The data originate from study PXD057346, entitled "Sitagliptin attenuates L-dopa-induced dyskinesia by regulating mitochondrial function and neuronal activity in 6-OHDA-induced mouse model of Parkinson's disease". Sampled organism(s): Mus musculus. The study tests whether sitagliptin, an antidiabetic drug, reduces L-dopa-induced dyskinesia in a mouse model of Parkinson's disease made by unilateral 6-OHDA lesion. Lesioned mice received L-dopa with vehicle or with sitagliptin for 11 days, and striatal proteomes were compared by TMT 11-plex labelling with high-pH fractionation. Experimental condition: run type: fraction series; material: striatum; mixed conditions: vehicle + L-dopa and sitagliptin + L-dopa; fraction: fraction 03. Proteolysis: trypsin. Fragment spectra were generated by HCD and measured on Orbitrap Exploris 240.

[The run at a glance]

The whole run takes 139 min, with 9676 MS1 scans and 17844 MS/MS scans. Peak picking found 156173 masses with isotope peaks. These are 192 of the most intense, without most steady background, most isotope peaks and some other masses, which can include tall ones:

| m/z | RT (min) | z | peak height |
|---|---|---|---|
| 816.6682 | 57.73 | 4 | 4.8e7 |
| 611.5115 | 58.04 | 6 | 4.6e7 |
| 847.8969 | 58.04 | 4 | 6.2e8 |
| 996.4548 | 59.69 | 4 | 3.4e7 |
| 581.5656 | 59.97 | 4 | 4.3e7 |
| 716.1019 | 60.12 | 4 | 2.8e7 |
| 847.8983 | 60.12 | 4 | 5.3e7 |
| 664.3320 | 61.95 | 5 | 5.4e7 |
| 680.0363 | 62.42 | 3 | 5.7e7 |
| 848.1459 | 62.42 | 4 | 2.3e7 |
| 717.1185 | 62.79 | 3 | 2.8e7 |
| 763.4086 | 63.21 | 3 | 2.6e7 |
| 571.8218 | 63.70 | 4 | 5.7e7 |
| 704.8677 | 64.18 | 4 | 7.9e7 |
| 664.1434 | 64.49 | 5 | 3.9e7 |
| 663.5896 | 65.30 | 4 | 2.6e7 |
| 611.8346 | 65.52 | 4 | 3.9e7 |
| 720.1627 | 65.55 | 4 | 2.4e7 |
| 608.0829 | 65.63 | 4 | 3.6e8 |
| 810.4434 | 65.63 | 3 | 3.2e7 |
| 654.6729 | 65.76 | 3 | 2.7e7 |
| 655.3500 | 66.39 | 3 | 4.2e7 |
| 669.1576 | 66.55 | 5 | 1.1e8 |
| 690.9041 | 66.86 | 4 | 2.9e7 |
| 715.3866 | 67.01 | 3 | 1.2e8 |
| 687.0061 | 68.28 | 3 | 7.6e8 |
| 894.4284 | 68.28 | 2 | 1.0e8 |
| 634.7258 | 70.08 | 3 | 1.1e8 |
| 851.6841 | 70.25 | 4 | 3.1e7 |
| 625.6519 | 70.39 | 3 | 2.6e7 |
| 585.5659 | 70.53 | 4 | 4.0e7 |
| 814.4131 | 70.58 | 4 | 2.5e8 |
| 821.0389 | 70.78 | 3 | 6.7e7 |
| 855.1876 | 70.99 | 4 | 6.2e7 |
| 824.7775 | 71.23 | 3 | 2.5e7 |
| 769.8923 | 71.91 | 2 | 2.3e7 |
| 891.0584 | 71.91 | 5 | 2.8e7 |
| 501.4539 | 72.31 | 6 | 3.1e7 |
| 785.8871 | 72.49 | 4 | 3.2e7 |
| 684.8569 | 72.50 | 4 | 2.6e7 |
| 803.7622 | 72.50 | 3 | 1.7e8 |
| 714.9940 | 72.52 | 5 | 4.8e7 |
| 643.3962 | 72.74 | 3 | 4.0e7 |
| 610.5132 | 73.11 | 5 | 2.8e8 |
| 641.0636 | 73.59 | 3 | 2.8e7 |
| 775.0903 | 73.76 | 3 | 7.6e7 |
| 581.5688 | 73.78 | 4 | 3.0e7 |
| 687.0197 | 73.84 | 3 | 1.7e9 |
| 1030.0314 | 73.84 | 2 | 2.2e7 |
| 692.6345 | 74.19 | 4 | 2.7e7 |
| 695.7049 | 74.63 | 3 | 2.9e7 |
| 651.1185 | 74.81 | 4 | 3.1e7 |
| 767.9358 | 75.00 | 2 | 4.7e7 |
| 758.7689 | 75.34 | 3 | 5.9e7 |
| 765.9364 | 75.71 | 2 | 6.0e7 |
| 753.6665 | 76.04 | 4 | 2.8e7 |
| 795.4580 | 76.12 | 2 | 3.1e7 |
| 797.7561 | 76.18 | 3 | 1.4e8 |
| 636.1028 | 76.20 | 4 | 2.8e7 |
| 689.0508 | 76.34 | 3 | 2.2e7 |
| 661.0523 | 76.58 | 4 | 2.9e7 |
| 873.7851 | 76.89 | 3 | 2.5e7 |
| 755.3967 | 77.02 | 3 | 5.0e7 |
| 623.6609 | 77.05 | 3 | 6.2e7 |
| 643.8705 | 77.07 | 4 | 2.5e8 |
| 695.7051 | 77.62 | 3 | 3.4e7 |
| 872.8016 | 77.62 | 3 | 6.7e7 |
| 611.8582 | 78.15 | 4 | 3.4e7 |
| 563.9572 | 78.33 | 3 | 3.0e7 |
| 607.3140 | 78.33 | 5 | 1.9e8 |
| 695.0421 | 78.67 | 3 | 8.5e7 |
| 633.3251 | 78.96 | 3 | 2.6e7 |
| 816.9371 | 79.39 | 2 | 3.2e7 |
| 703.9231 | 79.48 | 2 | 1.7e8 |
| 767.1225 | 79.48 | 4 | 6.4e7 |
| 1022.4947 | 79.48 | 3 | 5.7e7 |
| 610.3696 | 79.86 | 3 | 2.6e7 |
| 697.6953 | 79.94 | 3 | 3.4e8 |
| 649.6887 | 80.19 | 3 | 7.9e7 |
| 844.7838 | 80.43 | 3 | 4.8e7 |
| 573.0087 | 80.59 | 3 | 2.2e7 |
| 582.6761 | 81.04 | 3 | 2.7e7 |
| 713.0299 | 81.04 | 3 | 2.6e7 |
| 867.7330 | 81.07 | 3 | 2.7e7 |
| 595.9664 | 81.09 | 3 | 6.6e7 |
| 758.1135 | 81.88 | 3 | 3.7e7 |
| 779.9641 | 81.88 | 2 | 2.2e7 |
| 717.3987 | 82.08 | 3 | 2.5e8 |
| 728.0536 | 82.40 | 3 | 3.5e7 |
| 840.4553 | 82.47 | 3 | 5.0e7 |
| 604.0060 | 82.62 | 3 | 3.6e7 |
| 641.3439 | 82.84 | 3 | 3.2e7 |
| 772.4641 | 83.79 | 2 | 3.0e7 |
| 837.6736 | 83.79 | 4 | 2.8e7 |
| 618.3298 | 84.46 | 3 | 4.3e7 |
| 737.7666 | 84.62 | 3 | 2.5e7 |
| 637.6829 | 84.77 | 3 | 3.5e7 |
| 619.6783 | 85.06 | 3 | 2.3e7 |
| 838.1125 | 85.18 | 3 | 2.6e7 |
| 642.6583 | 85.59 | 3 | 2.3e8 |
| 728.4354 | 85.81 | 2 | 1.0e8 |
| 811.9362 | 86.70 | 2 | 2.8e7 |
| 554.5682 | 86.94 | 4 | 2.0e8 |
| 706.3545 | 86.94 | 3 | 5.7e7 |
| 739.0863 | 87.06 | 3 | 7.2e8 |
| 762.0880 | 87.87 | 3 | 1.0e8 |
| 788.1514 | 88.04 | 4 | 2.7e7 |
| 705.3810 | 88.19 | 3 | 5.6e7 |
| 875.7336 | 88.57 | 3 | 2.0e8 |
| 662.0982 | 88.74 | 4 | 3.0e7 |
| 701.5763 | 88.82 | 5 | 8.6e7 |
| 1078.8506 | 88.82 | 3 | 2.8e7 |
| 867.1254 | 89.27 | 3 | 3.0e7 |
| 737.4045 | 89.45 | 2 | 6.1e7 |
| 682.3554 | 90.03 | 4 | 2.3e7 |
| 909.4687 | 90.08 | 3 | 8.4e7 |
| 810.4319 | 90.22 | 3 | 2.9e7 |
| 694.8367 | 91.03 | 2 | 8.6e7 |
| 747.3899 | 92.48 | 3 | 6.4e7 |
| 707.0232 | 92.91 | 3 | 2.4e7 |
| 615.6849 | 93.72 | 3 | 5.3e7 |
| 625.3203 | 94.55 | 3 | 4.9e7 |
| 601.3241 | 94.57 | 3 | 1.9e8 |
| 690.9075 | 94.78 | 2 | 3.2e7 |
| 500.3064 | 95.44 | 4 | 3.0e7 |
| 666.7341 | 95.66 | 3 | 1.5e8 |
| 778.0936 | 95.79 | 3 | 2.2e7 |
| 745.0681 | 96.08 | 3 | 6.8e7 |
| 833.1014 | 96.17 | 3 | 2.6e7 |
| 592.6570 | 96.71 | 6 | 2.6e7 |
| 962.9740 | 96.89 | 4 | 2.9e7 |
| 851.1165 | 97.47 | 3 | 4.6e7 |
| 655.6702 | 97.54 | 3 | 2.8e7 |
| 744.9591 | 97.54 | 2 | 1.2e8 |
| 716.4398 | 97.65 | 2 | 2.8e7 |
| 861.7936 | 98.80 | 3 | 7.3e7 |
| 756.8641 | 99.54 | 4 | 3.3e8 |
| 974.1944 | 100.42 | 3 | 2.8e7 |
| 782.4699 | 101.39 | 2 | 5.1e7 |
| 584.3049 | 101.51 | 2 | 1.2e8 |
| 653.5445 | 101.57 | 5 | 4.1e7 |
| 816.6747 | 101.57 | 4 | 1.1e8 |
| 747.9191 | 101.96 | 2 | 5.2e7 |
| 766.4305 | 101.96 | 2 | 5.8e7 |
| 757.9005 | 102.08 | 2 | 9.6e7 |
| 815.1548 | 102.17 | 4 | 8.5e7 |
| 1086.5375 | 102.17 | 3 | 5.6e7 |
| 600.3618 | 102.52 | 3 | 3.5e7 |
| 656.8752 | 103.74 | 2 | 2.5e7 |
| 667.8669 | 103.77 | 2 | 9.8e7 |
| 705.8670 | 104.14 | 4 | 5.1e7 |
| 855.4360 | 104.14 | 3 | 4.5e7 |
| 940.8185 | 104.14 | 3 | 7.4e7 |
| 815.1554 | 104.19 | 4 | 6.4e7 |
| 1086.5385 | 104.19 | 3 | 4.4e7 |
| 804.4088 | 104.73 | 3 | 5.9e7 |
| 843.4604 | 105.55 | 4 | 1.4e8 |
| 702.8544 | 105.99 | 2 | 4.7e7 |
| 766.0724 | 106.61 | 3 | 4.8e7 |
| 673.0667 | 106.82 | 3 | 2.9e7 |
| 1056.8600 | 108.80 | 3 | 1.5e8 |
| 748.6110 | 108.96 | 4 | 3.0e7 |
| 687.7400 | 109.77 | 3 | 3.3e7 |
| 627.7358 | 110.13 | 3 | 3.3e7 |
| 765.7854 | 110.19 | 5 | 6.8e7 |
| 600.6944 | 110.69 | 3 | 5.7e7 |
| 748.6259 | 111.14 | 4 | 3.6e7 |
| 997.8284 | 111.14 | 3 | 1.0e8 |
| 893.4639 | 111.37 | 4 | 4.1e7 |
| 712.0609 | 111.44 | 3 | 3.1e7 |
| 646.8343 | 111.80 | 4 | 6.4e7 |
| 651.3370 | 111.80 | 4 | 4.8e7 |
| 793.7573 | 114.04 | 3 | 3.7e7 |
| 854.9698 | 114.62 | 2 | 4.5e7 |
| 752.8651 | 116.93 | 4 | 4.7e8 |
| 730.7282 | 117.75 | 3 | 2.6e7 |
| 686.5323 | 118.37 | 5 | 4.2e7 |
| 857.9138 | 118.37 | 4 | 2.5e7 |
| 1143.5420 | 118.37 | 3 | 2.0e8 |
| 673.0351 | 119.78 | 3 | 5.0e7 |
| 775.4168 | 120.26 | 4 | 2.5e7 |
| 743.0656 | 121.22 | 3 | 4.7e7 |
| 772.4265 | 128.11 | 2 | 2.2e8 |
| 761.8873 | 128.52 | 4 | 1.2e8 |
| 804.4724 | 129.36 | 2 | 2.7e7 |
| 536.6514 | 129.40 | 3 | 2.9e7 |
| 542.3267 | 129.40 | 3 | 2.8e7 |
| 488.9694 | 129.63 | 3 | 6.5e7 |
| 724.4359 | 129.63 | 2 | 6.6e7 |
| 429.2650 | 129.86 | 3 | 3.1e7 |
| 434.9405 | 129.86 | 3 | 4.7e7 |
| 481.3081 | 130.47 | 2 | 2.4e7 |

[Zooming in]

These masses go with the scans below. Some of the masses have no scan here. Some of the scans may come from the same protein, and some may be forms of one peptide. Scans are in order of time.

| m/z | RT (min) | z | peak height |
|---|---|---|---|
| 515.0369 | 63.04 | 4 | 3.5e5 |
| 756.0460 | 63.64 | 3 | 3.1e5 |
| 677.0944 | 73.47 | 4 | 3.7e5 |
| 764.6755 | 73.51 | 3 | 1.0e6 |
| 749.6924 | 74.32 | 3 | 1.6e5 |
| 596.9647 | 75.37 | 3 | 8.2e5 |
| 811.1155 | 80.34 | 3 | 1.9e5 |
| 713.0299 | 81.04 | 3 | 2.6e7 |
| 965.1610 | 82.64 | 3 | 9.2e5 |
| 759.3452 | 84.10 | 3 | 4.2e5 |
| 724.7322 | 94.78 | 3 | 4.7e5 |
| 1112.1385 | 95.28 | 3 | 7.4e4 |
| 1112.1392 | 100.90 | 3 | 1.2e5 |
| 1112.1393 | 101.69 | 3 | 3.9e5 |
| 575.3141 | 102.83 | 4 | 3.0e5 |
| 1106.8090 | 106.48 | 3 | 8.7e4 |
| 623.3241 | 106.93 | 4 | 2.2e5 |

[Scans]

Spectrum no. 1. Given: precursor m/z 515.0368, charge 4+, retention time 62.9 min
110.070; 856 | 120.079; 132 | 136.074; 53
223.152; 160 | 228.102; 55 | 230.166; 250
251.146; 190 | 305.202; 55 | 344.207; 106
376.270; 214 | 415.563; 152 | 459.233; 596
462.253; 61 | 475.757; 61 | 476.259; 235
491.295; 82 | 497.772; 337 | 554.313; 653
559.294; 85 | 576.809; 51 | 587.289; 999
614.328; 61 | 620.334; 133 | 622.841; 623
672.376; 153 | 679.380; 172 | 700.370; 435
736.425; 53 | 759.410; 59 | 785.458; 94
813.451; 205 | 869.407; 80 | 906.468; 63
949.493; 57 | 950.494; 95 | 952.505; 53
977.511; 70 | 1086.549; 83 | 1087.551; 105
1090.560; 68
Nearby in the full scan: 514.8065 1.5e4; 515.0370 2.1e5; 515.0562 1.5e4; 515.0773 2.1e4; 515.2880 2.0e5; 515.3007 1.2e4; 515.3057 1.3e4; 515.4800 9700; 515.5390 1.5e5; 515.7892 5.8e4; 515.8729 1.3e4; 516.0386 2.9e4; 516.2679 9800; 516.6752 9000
Peptide matches:
- (+229.16)-NN(+0.98)QLLHLAFREDK(+229.16)	very strong, 98%
Protein: Protein rogdi homolog (Rogdi, Q3TDK6)
Fragment annotation: [(110.07, "H immonium"), (120.08, "F immonium"), (223.15, "int. LH-CO"), (230.17, "whole tag"), (251.15, "int. LH"), (344.21, "b1"), (376.27, "y1"), (415.56, "y8³⁺"), (459.23, "b2"), (462.25, "y5²⁺"), (475.76, "b6²⁺"), (491.30, "y2"), (497.77, "y6²⁺"), (554.31, "y7²⁺"), (559.29, "a3"), (587.29, "b3"), (614.33, "y8-NH3²⁺"), (620.33, "y3"), (622.84, "y8²⁺"), (672.38, "a4"), (679.38, "y9²⁺"), (700.37, "b4"), (759.41, "y4-NH3"), (785.46, "a5"), (813.45, "b5"), (906.47, "y5-NH3"), (977.51, "y6-NH3")]

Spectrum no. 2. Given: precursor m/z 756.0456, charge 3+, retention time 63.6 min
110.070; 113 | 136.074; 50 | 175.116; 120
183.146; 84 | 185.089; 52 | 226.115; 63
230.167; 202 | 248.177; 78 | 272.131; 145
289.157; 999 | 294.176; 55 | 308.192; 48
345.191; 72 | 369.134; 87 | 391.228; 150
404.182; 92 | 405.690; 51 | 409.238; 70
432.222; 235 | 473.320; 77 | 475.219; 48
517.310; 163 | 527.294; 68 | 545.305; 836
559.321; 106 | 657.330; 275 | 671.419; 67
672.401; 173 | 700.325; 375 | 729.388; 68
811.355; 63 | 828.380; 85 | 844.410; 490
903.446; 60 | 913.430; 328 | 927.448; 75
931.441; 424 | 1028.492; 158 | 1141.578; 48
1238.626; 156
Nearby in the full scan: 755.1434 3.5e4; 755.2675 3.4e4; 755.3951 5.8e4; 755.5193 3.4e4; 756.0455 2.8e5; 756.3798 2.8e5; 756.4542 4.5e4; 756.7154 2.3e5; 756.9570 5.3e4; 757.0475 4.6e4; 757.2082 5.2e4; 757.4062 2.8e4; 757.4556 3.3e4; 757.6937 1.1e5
Peptide matches:
- (+229.16)-DSLPSDSPPITVQPQAN(+0.98)NR	very strong, 99%
Protein: Late secretory pathway protein AVL9 homolog (Avl9, Q80U56)
Fragment annotation: [(175.12, "y1"), (185.09, "int. PS"), (226.12, "int. QP"), (230.17, "whole tag"), (272.13, "y2-NH3"), (289.16, "y2"), (308.19, "int. PPI"), (345.19, "b1"), (404.18, "y3"), (409.24, "int. PPIT"), (432.22, "b2"), (475.22, "y4"), (517.31, "a3"), (527.29, "b3-H2O"), (545.31, "b3"), (700.33, "y6"), (729.39, "b5"), (811.36, "y7-NH3"), (828.38, "y7"), (844.41, "b6"), (903.45, "a7"), (913.43, "b7-H2O"), (927.45, "y8"), (931.44, "b7"), (1028.49, "b8"), (1141.58, "y10"), (1238.63, "b10")]

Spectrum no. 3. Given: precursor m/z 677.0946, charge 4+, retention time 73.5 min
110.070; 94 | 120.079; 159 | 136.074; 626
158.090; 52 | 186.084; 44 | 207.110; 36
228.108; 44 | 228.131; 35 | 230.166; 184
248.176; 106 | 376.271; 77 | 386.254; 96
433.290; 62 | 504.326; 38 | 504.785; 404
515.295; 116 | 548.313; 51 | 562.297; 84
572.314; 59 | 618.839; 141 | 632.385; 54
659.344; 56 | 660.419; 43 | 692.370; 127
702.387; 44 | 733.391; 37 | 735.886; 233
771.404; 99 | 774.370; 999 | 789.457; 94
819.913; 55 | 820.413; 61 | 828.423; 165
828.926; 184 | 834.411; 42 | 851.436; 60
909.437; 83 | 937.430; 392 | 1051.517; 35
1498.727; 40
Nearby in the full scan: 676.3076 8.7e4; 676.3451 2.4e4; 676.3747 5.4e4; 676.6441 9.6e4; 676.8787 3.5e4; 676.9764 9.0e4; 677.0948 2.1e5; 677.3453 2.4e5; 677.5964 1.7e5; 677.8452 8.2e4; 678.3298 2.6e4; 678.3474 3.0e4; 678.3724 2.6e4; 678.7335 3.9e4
Peptide matches:
- (+229.16)-GVEGSDYINASFIDGYRQQK(+229.16)	weak, 50%
- (+229.16)-GVEGSDYINASFLDGYRQQK(+229.16)	weak, 50%
I/L variants: identical fragment masses.
Protein: Receptor-type tyrosine-protein phosphatase S (Ptprs, B0V2N1) (or a close relative)
Fragment annotation (top candidate): [(120.08, "F immonium"), (136.07, "Y immonium"), (158.09, "int. NA-CO"), (186.08, "int. NA"), (228.13, "int. IN"), (230.17, "whole tag"), (376.27, "y1"), (386.25, "b2"), (504.33, "y2"), (504.79, "y6²⁺"), (515.30, "b3"), (562.30, "y7²⁺"), (572.31, "b4"), (618.84, "y8²⁺"), (632.39, "y3"), (659.34, "b5"), (692.37, "y9²⁺"), (735.89, "y10²⁺"), (771.40, "y11²⁺"), (774.37, "b6"), (819.91, "y12-NH3²⁺"), (820.41, "y12-NH3²⁺ 13C"), (828.42, "y12²⁺"), (828.93, "y12²⁺ 13C"), (909.44, "a7"), (937.43, "b7")]

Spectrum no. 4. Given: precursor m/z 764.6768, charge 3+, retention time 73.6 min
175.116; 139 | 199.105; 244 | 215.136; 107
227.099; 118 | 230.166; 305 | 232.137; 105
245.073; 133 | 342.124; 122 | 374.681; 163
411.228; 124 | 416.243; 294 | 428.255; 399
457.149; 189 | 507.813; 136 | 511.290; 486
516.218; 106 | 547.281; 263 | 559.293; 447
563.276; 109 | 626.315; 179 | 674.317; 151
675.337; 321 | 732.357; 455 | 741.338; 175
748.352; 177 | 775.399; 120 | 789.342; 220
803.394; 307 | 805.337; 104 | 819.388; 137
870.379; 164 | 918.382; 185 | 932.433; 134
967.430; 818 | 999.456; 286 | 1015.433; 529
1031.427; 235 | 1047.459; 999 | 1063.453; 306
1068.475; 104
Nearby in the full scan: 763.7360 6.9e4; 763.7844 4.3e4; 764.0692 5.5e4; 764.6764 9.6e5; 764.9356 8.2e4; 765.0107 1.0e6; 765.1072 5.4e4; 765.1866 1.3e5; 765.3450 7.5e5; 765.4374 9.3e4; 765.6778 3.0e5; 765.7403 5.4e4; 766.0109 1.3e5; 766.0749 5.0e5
Peptide matches:
- (+229.16)-WM(+15.99)QGAEDLTPEDDMPVGR	strong, 90%
Protein: Receptor-type tyrosine-protein phosphatase S (Ptprs, B0V2N1)
Fragment annotation: [(175.12, "y1"), (230.17, "whole tag"), (232.14, "y2"), (342.12, "int. PED"), (411.23, "y4-NH3"), (416.24, "b1"), (428.26, "y4"), (457.15, "int. PEDD"), (559.29, "y5"), (563.28, "b2"), (674.32, "y6"), (748.35, "b4"), (789.34, "y7"), (819.39, "b5"), (918.38, "y8"), (999.46, "b7-CH4SO"), (1015.43, "y9"), (1063.45, "b7")]

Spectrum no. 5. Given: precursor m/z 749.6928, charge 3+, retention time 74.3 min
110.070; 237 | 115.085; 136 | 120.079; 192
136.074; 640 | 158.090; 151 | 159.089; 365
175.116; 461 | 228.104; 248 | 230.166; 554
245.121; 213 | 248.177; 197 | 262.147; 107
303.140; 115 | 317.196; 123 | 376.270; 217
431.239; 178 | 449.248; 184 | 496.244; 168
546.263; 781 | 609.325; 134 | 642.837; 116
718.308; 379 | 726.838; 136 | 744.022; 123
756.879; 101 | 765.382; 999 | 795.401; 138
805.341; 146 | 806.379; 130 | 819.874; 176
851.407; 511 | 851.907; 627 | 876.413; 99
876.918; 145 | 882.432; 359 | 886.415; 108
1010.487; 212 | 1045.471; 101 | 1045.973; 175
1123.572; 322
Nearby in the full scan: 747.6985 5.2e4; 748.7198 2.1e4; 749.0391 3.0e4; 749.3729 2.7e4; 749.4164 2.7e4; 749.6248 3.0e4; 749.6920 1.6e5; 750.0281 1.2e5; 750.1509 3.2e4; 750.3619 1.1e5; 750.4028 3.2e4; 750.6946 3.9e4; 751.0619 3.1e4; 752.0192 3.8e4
Peptide matches:
- (+229.16)-SNDGN(+0.98)SYRLQSWLYASR	very strong, 99%
Protein: NADH dehydrogenase [ubiquinone] 1 alpha subcomplex subunit 10, mitochondrial (Ndufa10, Q99LC3)
Fragment annotation: [(136.07, "Y immonium"), (158.09, "y1-NH3"), (159.09, "W immonium"), (175.12, "y1"), (230.17, "whole tag"), (245.12, "y2-NH3"), (262.15, "y2"), (317.20, "b1"), (431.24, "b2"), (496.24, "y4"), (546.26, "b3"), (609.33, "y5"), (718.31, "b5"), (726.84, "b11²⁺"), (744.02, "parent-NH3³⁺"), (765.38, "y12²⁺"), (795.40, "y6"), (805.34, "b6"), (819.87, "b12²⁺"), (851.41, "y14²⁺"), (851.91, "y14²⁺ 13C"), (876.41, "b13²⁺"), (876.92, "b13²⁺ 13C"), (882.43, "y7"), (1010.49, "y8"), (1123.57, "y9")]

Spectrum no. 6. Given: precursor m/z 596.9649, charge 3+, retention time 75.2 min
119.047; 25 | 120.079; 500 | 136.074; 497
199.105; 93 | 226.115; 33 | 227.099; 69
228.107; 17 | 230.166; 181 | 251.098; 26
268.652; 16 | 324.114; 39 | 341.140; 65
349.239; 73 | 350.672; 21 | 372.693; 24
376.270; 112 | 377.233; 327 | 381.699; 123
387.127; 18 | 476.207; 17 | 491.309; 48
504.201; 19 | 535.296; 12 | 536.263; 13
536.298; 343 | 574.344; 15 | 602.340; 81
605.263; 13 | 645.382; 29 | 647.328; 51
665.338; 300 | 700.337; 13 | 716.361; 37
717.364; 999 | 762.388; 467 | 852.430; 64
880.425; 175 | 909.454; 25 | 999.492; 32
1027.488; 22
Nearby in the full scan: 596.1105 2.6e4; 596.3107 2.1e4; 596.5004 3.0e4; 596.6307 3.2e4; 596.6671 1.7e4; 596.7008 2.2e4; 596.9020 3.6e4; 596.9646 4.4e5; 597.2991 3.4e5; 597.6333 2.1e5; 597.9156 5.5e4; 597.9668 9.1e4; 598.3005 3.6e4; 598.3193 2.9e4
Peptide matches:
- (+229.16)-FPQDYFPEC(+57.02)K(+229.16)	very strong, 99%
Protein: Inositol polyphosphate-5-phosphatase A (Inpp5a, Q7TNC9)
Fragment annotation: [(120.08, "F immonium"), (136.07, "Y immonium"), (199.11, "int. PE-CO"), (226.12, "int. PQ"), (227.10, "int. PE"), (230.17, "whole tag"), (268.65, "y2²⁺"), (341.14, "int. PQD"), (349.24, "a1"), (372.69, "y4-H2O²⁺"), (376.27, "y1"), (377.23, "b1"), (381.70, "y4²⁺"), (387.13, "int. PEC(+57.02)"), (504.20, "int. PQDY"), (536.30, "y2"), (574.34, "a3"), (602.34, "b3"), (647.33, "y3-H2O"), (665.34, "y3"), (700.34, "b4-NH3"), (717.36, "b4"), (762.39, "y4"), (852.43, "a5"), (880.43, "b5"), (909.45, "y5"), (999.49, "a6"), (1027.49, "b6")]

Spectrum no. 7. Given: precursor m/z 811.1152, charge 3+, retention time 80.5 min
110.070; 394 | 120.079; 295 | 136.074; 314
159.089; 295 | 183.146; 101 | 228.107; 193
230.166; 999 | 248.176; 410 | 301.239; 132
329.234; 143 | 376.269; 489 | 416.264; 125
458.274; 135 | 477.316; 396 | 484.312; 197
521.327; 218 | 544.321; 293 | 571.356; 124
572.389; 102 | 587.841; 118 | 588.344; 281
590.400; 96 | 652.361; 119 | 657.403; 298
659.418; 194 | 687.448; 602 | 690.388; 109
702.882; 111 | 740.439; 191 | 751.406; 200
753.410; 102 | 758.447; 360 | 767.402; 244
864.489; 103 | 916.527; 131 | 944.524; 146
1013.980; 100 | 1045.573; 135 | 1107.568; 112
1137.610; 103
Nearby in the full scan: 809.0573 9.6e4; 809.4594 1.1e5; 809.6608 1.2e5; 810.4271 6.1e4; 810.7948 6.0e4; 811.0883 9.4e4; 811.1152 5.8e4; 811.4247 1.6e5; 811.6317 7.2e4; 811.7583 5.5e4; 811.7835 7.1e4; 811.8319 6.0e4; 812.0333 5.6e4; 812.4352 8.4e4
Peptide matches:
- (+229.16)-VTSAYLQDIEN(+0.98)AYK(+229.16)K(+229.16)	strong, 90%
Protein: NADH dehydrogenase [ubiquinone] 1 alpha subcomplex subunit 10, mitochondrial (Ndufa10, Q99LC3)
Fragment annotation: [(136.07, "Y immonium"), (230.17, "whole tag"), (301.24, "a1"), (329.23, "b1"), (376.27, "y1"), (484.31, "y4²⁺"), (588.34, "b4"), (751.41, "b5"), (864.49, "b6"), (1107.57, "b8")]

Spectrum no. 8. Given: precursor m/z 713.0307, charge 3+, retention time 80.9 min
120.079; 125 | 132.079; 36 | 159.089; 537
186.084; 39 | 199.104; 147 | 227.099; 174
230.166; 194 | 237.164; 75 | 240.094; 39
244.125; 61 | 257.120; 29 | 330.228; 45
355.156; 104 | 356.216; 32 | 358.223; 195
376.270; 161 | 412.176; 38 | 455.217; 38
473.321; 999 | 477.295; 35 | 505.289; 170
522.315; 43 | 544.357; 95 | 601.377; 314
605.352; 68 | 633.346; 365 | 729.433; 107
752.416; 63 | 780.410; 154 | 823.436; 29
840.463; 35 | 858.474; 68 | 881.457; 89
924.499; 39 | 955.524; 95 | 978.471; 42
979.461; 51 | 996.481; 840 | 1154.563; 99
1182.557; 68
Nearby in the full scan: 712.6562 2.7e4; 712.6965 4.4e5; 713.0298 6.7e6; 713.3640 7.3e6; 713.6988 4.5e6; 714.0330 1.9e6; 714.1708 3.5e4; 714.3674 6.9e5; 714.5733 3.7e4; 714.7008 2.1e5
Peptide matches:
- (+229.16)-QFQFTDWPEQGAPK(+229.16)	very strong, 99%
Protein: Receptor-type tyrosine-protein phosphatase S (Ptprs, B0V2N1)
Fragment annotation: [(120.08, "F immonium"), (159.09, "W immonium"), (186.08, "int. QG"), (199.10, "int. PE-CO"), (227.10, "int. PE"), (230.17, "whole tag"), (237.16, "y2²⁺"), (257.12, "int. QGA"), (330.23, "a1"), (355.16, "int. PEQ"), (358.22, "b1"), (376.27, "y1"), (412.18, "int. PEQG"), (473.32, "y2"), (477.30, "a2"), (505.29, "b2"), (544.36, "y3"), (601.38, "y4"), (605.35, "a3"), (633.35, "b3"), (729.43, "y5"), (752.42, "a4"), (780.41, "b4"), (840.46, "y6-H2O"), (858.47, "y6"), (881.46, "b5"), (955.52, "y7"), (978.47, "b6-H2O"), (979.46, "b6-NH3"), (996.48, "b6"), (1154.56, "a7"), (1182.56, "b7")]

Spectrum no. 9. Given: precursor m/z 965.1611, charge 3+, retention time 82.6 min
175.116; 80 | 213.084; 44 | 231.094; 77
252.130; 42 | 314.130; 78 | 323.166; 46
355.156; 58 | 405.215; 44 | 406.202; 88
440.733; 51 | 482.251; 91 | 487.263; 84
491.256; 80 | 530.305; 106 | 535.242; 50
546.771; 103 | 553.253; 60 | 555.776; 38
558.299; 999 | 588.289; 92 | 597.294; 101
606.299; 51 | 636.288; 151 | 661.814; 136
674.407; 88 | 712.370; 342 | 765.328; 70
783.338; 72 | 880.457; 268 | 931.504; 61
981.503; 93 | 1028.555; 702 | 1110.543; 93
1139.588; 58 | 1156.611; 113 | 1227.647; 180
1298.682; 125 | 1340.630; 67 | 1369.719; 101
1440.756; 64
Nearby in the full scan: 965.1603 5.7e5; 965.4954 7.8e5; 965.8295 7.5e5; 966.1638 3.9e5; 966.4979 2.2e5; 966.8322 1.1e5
Peptide matches:
- (+229.16)-EAGAPGPATETELAAAAQPGAETALTLR	very strong, 99%
Protein: Receptor-type tyrosine-protein phosphatase S (Ptprs, B0V2N1)
Fragment annotation: [(175.12, "y1"), (213.08, "int. TE-H2O"), (231.09, "int. TE"), (252.13, "int. PGP"), (323.17, "int. APGP"), (355.16, "int. PGAE"), (487.26, "b3"), (530.31, "a4"), (553.25, "int. PGPATE"), (558.30, "b4"), (674.41, "y6"), (712.37, "b6"), (880.46, "b8"), (931.50, "y9"), (981.50, "b9"), (1028.56, "y10"), (1110.54, "b10"), (1139.59, "y11-NH3"), (1156.61, "y11"), (1227.65, "y12"), (1298.68, "y13"), (1340.63, "b12"), (1369.72, "y14"), (1440.76, "y15")]

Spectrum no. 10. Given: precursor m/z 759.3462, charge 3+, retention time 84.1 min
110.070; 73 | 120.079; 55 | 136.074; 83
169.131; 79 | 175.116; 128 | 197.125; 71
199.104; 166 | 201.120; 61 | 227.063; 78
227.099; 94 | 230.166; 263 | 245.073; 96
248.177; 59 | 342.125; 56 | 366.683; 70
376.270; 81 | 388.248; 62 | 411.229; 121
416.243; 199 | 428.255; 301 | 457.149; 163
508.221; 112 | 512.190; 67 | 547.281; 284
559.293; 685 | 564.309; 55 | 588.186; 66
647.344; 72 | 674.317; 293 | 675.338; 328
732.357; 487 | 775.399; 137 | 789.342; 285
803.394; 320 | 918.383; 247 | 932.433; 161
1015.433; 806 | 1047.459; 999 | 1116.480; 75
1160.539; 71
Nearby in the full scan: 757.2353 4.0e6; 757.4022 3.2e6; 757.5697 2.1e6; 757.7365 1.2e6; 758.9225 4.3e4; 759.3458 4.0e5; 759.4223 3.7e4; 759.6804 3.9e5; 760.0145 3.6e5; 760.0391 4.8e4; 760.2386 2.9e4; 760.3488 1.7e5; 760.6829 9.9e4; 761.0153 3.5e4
Against scan 4, this peptide measures about 15.99 Da lighter. Shared peaks include that scan's b1, y1, y4, y5, y6, y7, y8 and y9. Shifted by that mass: that scan's b2 to 547.28, b4 to 732.36, b5 to 803.39, b7 to 1047.46.
Peptide matches:
- (+229.16)-WMQGAEDLTPEDDMPVGR	very strong, 99%
Protein: Receptor-type tyrosine-protein phosphatase S (Ptprs, B0V2N1)
Fragment annotation: [(169.13, "int. PV-CO"), (175.12, "y1"), (197.13, "int. PV"), (199.10, "int. TP"), (227.06, "int. ED-H2O"), (227.10, "int. PE"), (230.17, "whole tag"), (245.07, "int. ED"), (342.13, "int. PED"), (388.25, "a1"), (411.23, "y4-NH3"), (416.24, "b1"), (428.26, "y4"), (457.15, "int. PEDD"), (508.22, "y9²⁺"), (547.28, "b2"), (559.29, "y5"), (588.19, "int. PEDDM"), (647.34, "a3"), (674.32, "y6"), (675.34, "b3"), (732.36, "b4"), (775.40, "a5"), (789.34, "y7"), (803.39, "b5"), (918.38, "y8"), (932.43, "b6"), (1015.43, "y9"), (1047.46, "b7"), (1116.48, "y10"), (1160.54, "b8")]

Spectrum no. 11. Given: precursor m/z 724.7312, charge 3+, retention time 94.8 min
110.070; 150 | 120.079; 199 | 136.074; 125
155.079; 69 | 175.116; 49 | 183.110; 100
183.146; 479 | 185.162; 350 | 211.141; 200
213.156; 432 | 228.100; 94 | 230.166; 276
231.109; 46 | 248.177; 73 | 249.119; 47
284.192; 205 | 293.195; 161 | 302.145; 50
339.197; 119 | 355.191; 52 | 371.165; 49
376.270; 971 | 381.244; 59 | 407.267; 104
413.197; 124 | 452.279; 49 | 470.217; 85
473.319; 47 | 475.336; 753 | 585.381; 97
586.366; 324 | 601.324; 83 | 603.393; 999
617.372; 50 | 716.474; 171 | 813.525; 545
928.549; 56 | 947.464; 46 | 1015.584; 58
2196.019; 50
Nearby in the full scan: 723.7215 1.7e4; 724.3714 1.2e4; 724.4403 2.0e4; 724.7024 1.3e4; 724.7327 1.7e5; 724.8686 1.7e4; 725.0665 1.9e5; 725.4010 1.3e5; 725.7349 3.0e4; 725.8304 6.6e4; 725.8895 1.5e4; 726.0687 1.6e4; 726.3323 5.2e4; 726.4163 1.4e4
Peptide matches:
- VLAFTSVGDGPLSDPIQVK(+229.16)	very strong, 99%
Protein: Receptor-type tyrosine-protein phosphatase S (Ptprs, B0V2N1)
Fragment annotation: [(120.08, "F immonium"), (155.08, "int. GP"), (183.15, "int. PL-CO"), (185.16, "a2"), (211.14, "int. PL"), (213.16, "b2"), (230.17, "whole tag"), (231.11, "int. FT-H2O"), (249.12, "int. FT"), (284.19, "b3"), (339.20, "int. PIQ"), (355.19, "int. GPLS"), (376.27, "y1"), (407.27, "y5²⁺"), (413.20, "int. PLSD"), (475.34, "y2"), (585.38, "y3-H2O"), (586.37, "y3-NH3"), (601.32, "b6-H2O"), (603.39, "y3"), (716.47, "y4"), (813.53, "y5"), (928.55, "y6"), (947.46, "b10"), (1015.58, "y7")]

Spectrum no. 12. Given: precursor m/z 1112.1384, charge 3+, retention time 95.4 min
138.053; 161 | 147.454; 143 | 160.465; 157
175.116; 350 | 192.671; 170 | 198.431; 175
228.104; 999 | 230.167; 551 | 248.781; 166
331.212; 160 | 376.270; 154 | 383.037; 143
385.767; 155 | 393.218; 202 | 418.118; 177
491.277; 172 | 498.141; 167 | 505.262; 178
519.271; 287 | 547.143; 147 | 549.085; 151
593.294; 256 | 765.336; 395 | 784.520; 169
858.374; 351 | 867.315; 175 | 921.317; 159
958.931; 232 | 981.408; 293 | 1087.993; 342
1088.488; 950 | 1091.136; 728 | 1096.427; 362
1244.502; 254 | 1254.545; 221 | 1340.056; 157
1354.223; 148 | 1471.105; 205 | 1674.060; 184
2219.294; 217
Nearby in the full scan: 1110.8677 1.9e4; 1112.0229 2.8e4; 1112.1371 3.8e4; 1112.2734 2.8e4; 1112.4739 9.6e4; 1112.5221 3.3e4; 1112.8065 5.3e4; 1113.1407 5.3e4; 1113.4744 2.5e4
Peptide matches:
- (+229.16)-TGMMDTDDFRAC(+57.02)LISM(+15.99)GYNMGEAEFAR	moderate, 80%
- (+229.16)-TGMMDTDDFRAC(+57.02)LISMGYNM(+15.99)GEAEFAR	very weak, 10%
The site of the modification is ambiguous.
Protein: F-actin cross-linking protein (Actn1, A1BN54)
Fragment annotation (top candidate): [(175.12, "y1"), (230.17, "whole tag"), (331.21, "b1"), (393.22, "y3"), (491.28, "a3"), (519.27, "b3"), (593.29, "y5"), (765.34, "b5"), (981.41, "b7"), (1096.43, "b8")]

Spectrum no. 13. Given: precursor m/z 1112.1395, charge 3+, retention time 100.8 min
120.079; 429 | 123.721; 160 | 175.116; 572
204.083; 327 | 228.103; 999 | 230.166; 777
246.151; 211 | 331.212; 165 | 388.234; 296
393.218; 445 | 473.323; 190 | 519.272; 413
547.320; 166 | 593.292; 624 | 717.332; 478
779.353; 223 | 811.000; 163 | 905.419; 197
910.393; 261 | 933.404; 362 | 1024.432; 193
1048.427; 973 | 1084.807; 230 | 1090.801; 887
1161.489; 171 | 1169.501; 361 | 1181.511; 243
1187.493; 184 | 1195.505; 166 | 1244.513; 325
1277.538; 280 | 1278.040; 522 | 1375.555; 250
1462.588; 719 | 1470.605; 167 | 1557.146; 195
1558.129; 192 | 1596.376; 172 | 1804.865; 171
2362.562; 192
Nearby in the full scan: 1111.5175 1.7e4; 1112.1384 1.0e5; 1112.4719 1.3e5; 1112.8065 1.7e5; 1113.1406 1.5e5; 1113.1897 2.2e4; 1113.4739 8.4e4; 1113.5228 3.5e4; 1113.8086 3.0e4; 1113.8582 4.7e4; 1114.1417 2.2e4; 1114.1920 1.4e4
Peptide matches:
- (+229.16)-TGMM(+15.99)DTDDFRAC(+57.02)LISMGYNMGEAEFAR	very strong, 98%
Protein: F-actin cross-linking protein (Actn1, A1BN54)
Fragment annotation: [(120.08, "F immonium"), (175.12, "y1"), (230.17, "whole tag"), (246.15, "y2"), (331.21, "b1"), (388.23, "b2"), (393.22, "y3"), (519.27, "b3"), (593.29, "y5"), (717.33, "b5-CH4SO"), (779.35, "y7"), (910.39, "y8"), (933.40, "b7-CH4SO"), (1024.43, "y9"), (1048.43, "b8-CH4SO"), (1090.80, "parent-CH4SO³⁺"), (1169.50, "y20²⁺"), (1187.49, "y10"), (1244.51, "y11"), (1277.54, "y22²⁺"), (1278.04, "y22²⁺ 13C"), (1375.56, "y12"), (1462.59, "y13")]

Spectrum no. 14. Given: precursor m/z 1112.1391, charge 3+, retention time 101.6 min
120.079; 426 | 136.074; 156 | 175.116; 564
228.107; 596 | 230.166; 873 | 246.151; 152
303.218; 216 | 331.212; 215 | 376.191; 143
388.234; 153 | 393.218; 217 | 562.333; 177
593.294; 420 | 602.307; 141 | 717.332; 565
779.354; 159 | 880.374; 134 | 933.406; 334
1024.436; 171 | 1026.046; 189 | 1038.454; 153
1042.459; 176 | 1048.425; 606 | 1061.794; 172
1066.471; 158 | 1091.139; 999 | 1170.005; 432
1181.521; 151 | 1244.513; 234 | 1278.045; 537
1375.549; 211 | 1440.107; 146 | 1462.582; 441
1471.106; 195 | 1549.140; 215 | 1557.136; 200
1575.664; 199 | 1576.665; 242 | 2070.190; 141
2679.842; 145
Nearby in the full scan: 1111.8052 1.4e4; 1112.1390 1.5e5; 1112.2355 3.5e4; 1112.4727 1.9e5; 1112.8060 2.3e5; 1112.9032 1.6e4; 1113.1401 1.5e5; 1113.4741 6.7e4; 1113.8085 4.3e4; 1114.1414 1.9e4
Same precursor as scan 13. The peaks in common include that scan's y2, y3, y5, y7, y9, y11, y12 and y13.
Peptide matches:
- (+229.16)-TGMM(+15.99)DTDDFRAC(+57.02)LISMGYNMGEAEFAR	moderate, 70%
- (+229.16)-TGM(+15.99)MDTDDFRAC(+57.02)LISMGYNMGEAEFAR	very weak, 20%
The site of the modification is ambiguous.
Protein: F-actin cross-linking protein (Actn1, A1BN54)
Fragment annotation (top candidate): [(120.08, "F immonium"), (136.07, "Y immonium"), (175.12, "y1"), (230.17, "whole tag"), (246.15, "y2"), (303.22, "a1"), (331.21, "b1"), (376.19, "y3-NH3"), (388.23, "b2"), (393.22, "y3"), (593.29, "y5"), (602.31, "b4-CH4SO"), (717.33, "b5-CH4SO"), (779.35, "y7"), (880.37, "b13²⁺"), (933.41, "b7-CH4SO"), (1024.44, "y9"), (1038.45, "y18²⁺"), (1048.43, "b8-CH4SO"), (1244.51, "y11"), (1375.55, "y12"), (1462.58, "y13"), (1575.66, "y14"), (1576.67, "y14 13C")]

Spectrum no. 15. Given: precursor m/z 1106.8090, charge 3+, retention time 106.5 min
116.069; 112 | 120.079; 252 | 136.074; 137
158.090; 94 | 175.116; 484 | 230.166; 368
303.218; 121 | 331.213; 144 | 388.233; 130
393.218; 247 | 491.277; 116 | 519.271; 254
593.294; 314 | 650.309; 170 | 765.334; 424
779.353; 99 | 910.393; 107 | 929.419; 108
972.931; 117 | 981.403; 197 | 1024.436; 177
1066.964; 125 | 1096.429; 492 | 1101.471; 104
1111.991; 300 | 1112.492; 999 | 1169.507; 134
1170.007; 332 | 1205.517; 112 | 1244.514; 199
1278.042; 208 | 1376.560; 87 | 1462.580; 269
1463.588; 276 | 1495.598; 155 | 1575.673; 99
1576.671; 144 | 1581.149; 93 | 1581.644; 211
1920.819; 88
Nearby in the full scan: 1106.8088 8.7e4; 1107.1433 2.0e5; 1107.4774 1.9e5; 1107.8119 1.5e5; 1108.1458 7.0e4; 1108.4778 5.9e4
Compared with scan 13, the neutral mass is about 15.99 Da lighter. The peaks in common include that scan's y3, y5, y7, y8, y9, y11, y13 and y20²⁺.
Peptide matches:
- (+229.16)-TGMMDTDDFRAC(+57.02)LISMGYNMGEAEFAR	very strong, 99%
Protein: F-actin cross-linking protein (Actn1, A1BN54)
Fragment annotation: [(120.08, "F immonium"), (136.07, "Y immonium"), (158.09, "y1-NH3"), (175.12, "y1"), (230.17, "whole tag"), (303.22, "a1"), (331.21, "b1"), (388.23, "b2"), (393.22, "y3"), (491.28, "a3"), (519.27, "b3"), (593.29, "y5"), (650.31, "b4"), (765.33, "b5"), (779.35, "y7"), (910.39, "y8"), (981.40, "b7"), (1024.44, "y9"), (1096.43, "b8"), (1111.99, "y19²⁺"), (1169.51, "y20²⁺"), (1170.01, "y20²⁺ 13C"), (1244.51, "y11"), (1462.58, "y13"), (1463.59, "b24²⁺"), (1575.67, "y14"), (1576.67, "y14 13C")]

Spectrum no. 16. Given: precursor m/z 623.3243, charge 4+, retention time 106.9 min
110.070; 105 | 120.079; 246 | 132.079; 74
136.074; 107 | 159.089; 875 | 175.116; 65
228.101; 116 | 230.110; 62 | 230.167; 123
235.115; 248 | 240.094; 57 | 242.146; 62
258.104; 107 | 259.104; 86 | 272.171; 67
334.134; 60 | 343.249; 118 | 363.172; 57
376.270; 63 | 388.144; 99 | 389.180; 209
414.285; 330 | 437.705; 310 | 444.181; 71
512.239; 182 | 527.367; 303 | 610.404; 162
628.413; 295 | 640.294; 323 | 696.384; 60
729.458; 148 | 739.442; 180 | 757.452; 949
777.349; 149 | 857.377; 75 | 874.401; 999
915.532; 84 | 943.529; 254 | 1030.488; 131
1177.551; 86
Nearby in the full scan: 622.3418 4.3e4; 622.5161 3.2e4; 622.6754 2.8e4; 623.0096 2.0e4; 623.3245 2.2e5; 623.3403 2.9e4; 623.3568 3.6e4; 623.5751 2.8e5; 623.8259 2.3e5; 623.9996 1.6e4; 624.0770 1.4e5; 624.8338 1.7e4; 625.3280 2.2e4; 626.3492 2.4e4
Peptide matches:
- (+229.16)-LALTEWLQEFGVPHQYSSR	very strong, 99%
Protein: Protein O-GlcNAcase (Oga, Q9EQQ9)
Fragment annotation: [(110.07, "H immonium"), (120.08, "F immonium"), (136.07, "Y immonium"), (159.09, "W immonium"), (175.12, "y1"), (230.11, "int. QE-CO"), (230.17, "whole tag"), (235.12, "int. PH"), (240.09, "int. QE-H2O"), (242.15, "int. LQ"), (258.10, "int. QE"), (334.13, "int. EFG"), (343.25, "b1"), (363.17, "int. PHQ"), (389.18, "y6²⁺"), (414.29, "b2"), (437.71, "y7²⁺"), (512.24, "y4"), (527.37, "b3"), (610.40, "b4-H2O"), (628.41, "b4"), (640.29, "y5"), (729.46, "a5"), (739.44, "b5-H2O"), (757.45, "b5"), (777.35, "y6"), (857.38, "y7-NH3"), (874.40, "y7"), (915.53, "a6"), (943.53, "b6"), (1030.49, "y9"), (1177.55, "y10")]

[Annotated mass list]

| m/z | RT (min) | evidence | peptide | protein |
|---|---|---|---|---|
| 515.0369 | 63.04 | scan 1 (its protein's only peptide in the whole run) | (+229.16)-NN(+0.98)QLLHLAFREDK(+229.16) | Rogdi (rests on one peptide) |
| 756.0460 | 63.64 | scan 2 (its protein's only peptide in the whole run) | (+229.16)-DSLPSDSPPITVQPQAN(+0.98)NR | Avl9 (rests on one peptide) |
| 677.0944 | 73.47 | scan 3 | (+229.16)-GVEGSDYINASFIDGYRQQK(+229.16) (I or L uncertain) | Ptprs (or a close relative) |
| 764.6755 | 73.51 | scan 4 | (+229.16)-WM(+15.99)QGAEDLTPEDDMPVGR | Ptprs |
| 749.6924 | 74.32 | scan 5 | (+229.16)-SNDGN(+0.98)SYRLQSWLYASR | Ndufa10 |
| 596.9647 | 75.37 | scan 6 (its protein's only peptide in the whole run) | (+229.16)-FPQDYFPEC(+57.02)K(+229.16) | Inpp5a (rests on one peptide) |
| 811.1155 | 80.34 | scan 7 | (+229.16)-VTSAYLQDIEN(+0.98)AYK(+229.16)K(+229.16) | Ndufa10 |
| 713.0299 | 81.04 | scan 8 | (+229.16)-QFQFTDWPEQGAPK(+229.16) | Ptprs |
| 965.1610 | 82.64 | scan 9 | (+229.16)-EAGAPGPATETELAAAAQPGAETALTLR | Ptprs |
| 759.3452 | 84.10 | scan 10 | (+229.16)-WMQGAEDLTPEDDMPVGR | Ptprs |
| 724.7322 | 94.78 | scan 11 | VLAFTSVGDGPLSDPIQVK(+229.16) | Ptprs |
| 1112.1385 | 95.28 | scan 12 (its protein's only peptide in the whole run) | (+229.16)-TGMMDTDDFRAC(+57.02)LISM(+15.99)GYNMGEAEFAR (site uncertain) | Actn1 (rests on one peptide) |
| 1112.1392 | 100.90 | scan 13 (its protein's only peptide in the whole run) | (+229.16)-TGMM(+15.99)DTDDFRAC(+57.02)LISMGYNMGEAEFAR | Actn1 (rests on one peptide) |
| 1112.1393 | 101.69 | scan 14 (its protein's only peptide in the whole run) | (+229.16)-TGMM(+15.99)DTDDFRAC(+57.02)LISMGYNMGEAEFAR (site uncertain) | Actn1 (rests on one peptide) |
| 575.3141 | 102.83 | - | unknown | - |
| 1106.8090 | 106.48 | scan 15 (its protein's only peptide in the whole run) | (+229.16)-TGMMDTDDFRAC(+57.02)LISMGYNMGEAEFAR | Actn1 (rests on one peptide) |
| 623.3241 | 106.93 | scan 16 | (+229.16)-LALTEWLQEFGVPHQYSSR | Oga |

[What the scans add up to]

- Scans 3, 4, 8, 9, 10 and 11: 5 peptides of Receptor-type tyrosine-protein phosphatase S (Ptprs, B0V2N1). These scans cover residues 265-282, 488-506, 947-974, 1688-1707 and 1797-1810 of its 1907 residues. 1 of the peptides could also come from a close relative.
- Scans 5 and 7: 2 peptides of NADH dehydrogenase [ubiquinone] 1 alpha subcomplex subunit 10, mitochondrial (Ndufa10, Q99LC3). These scans cover residues 123-139 and 229-243 of its 355 residues.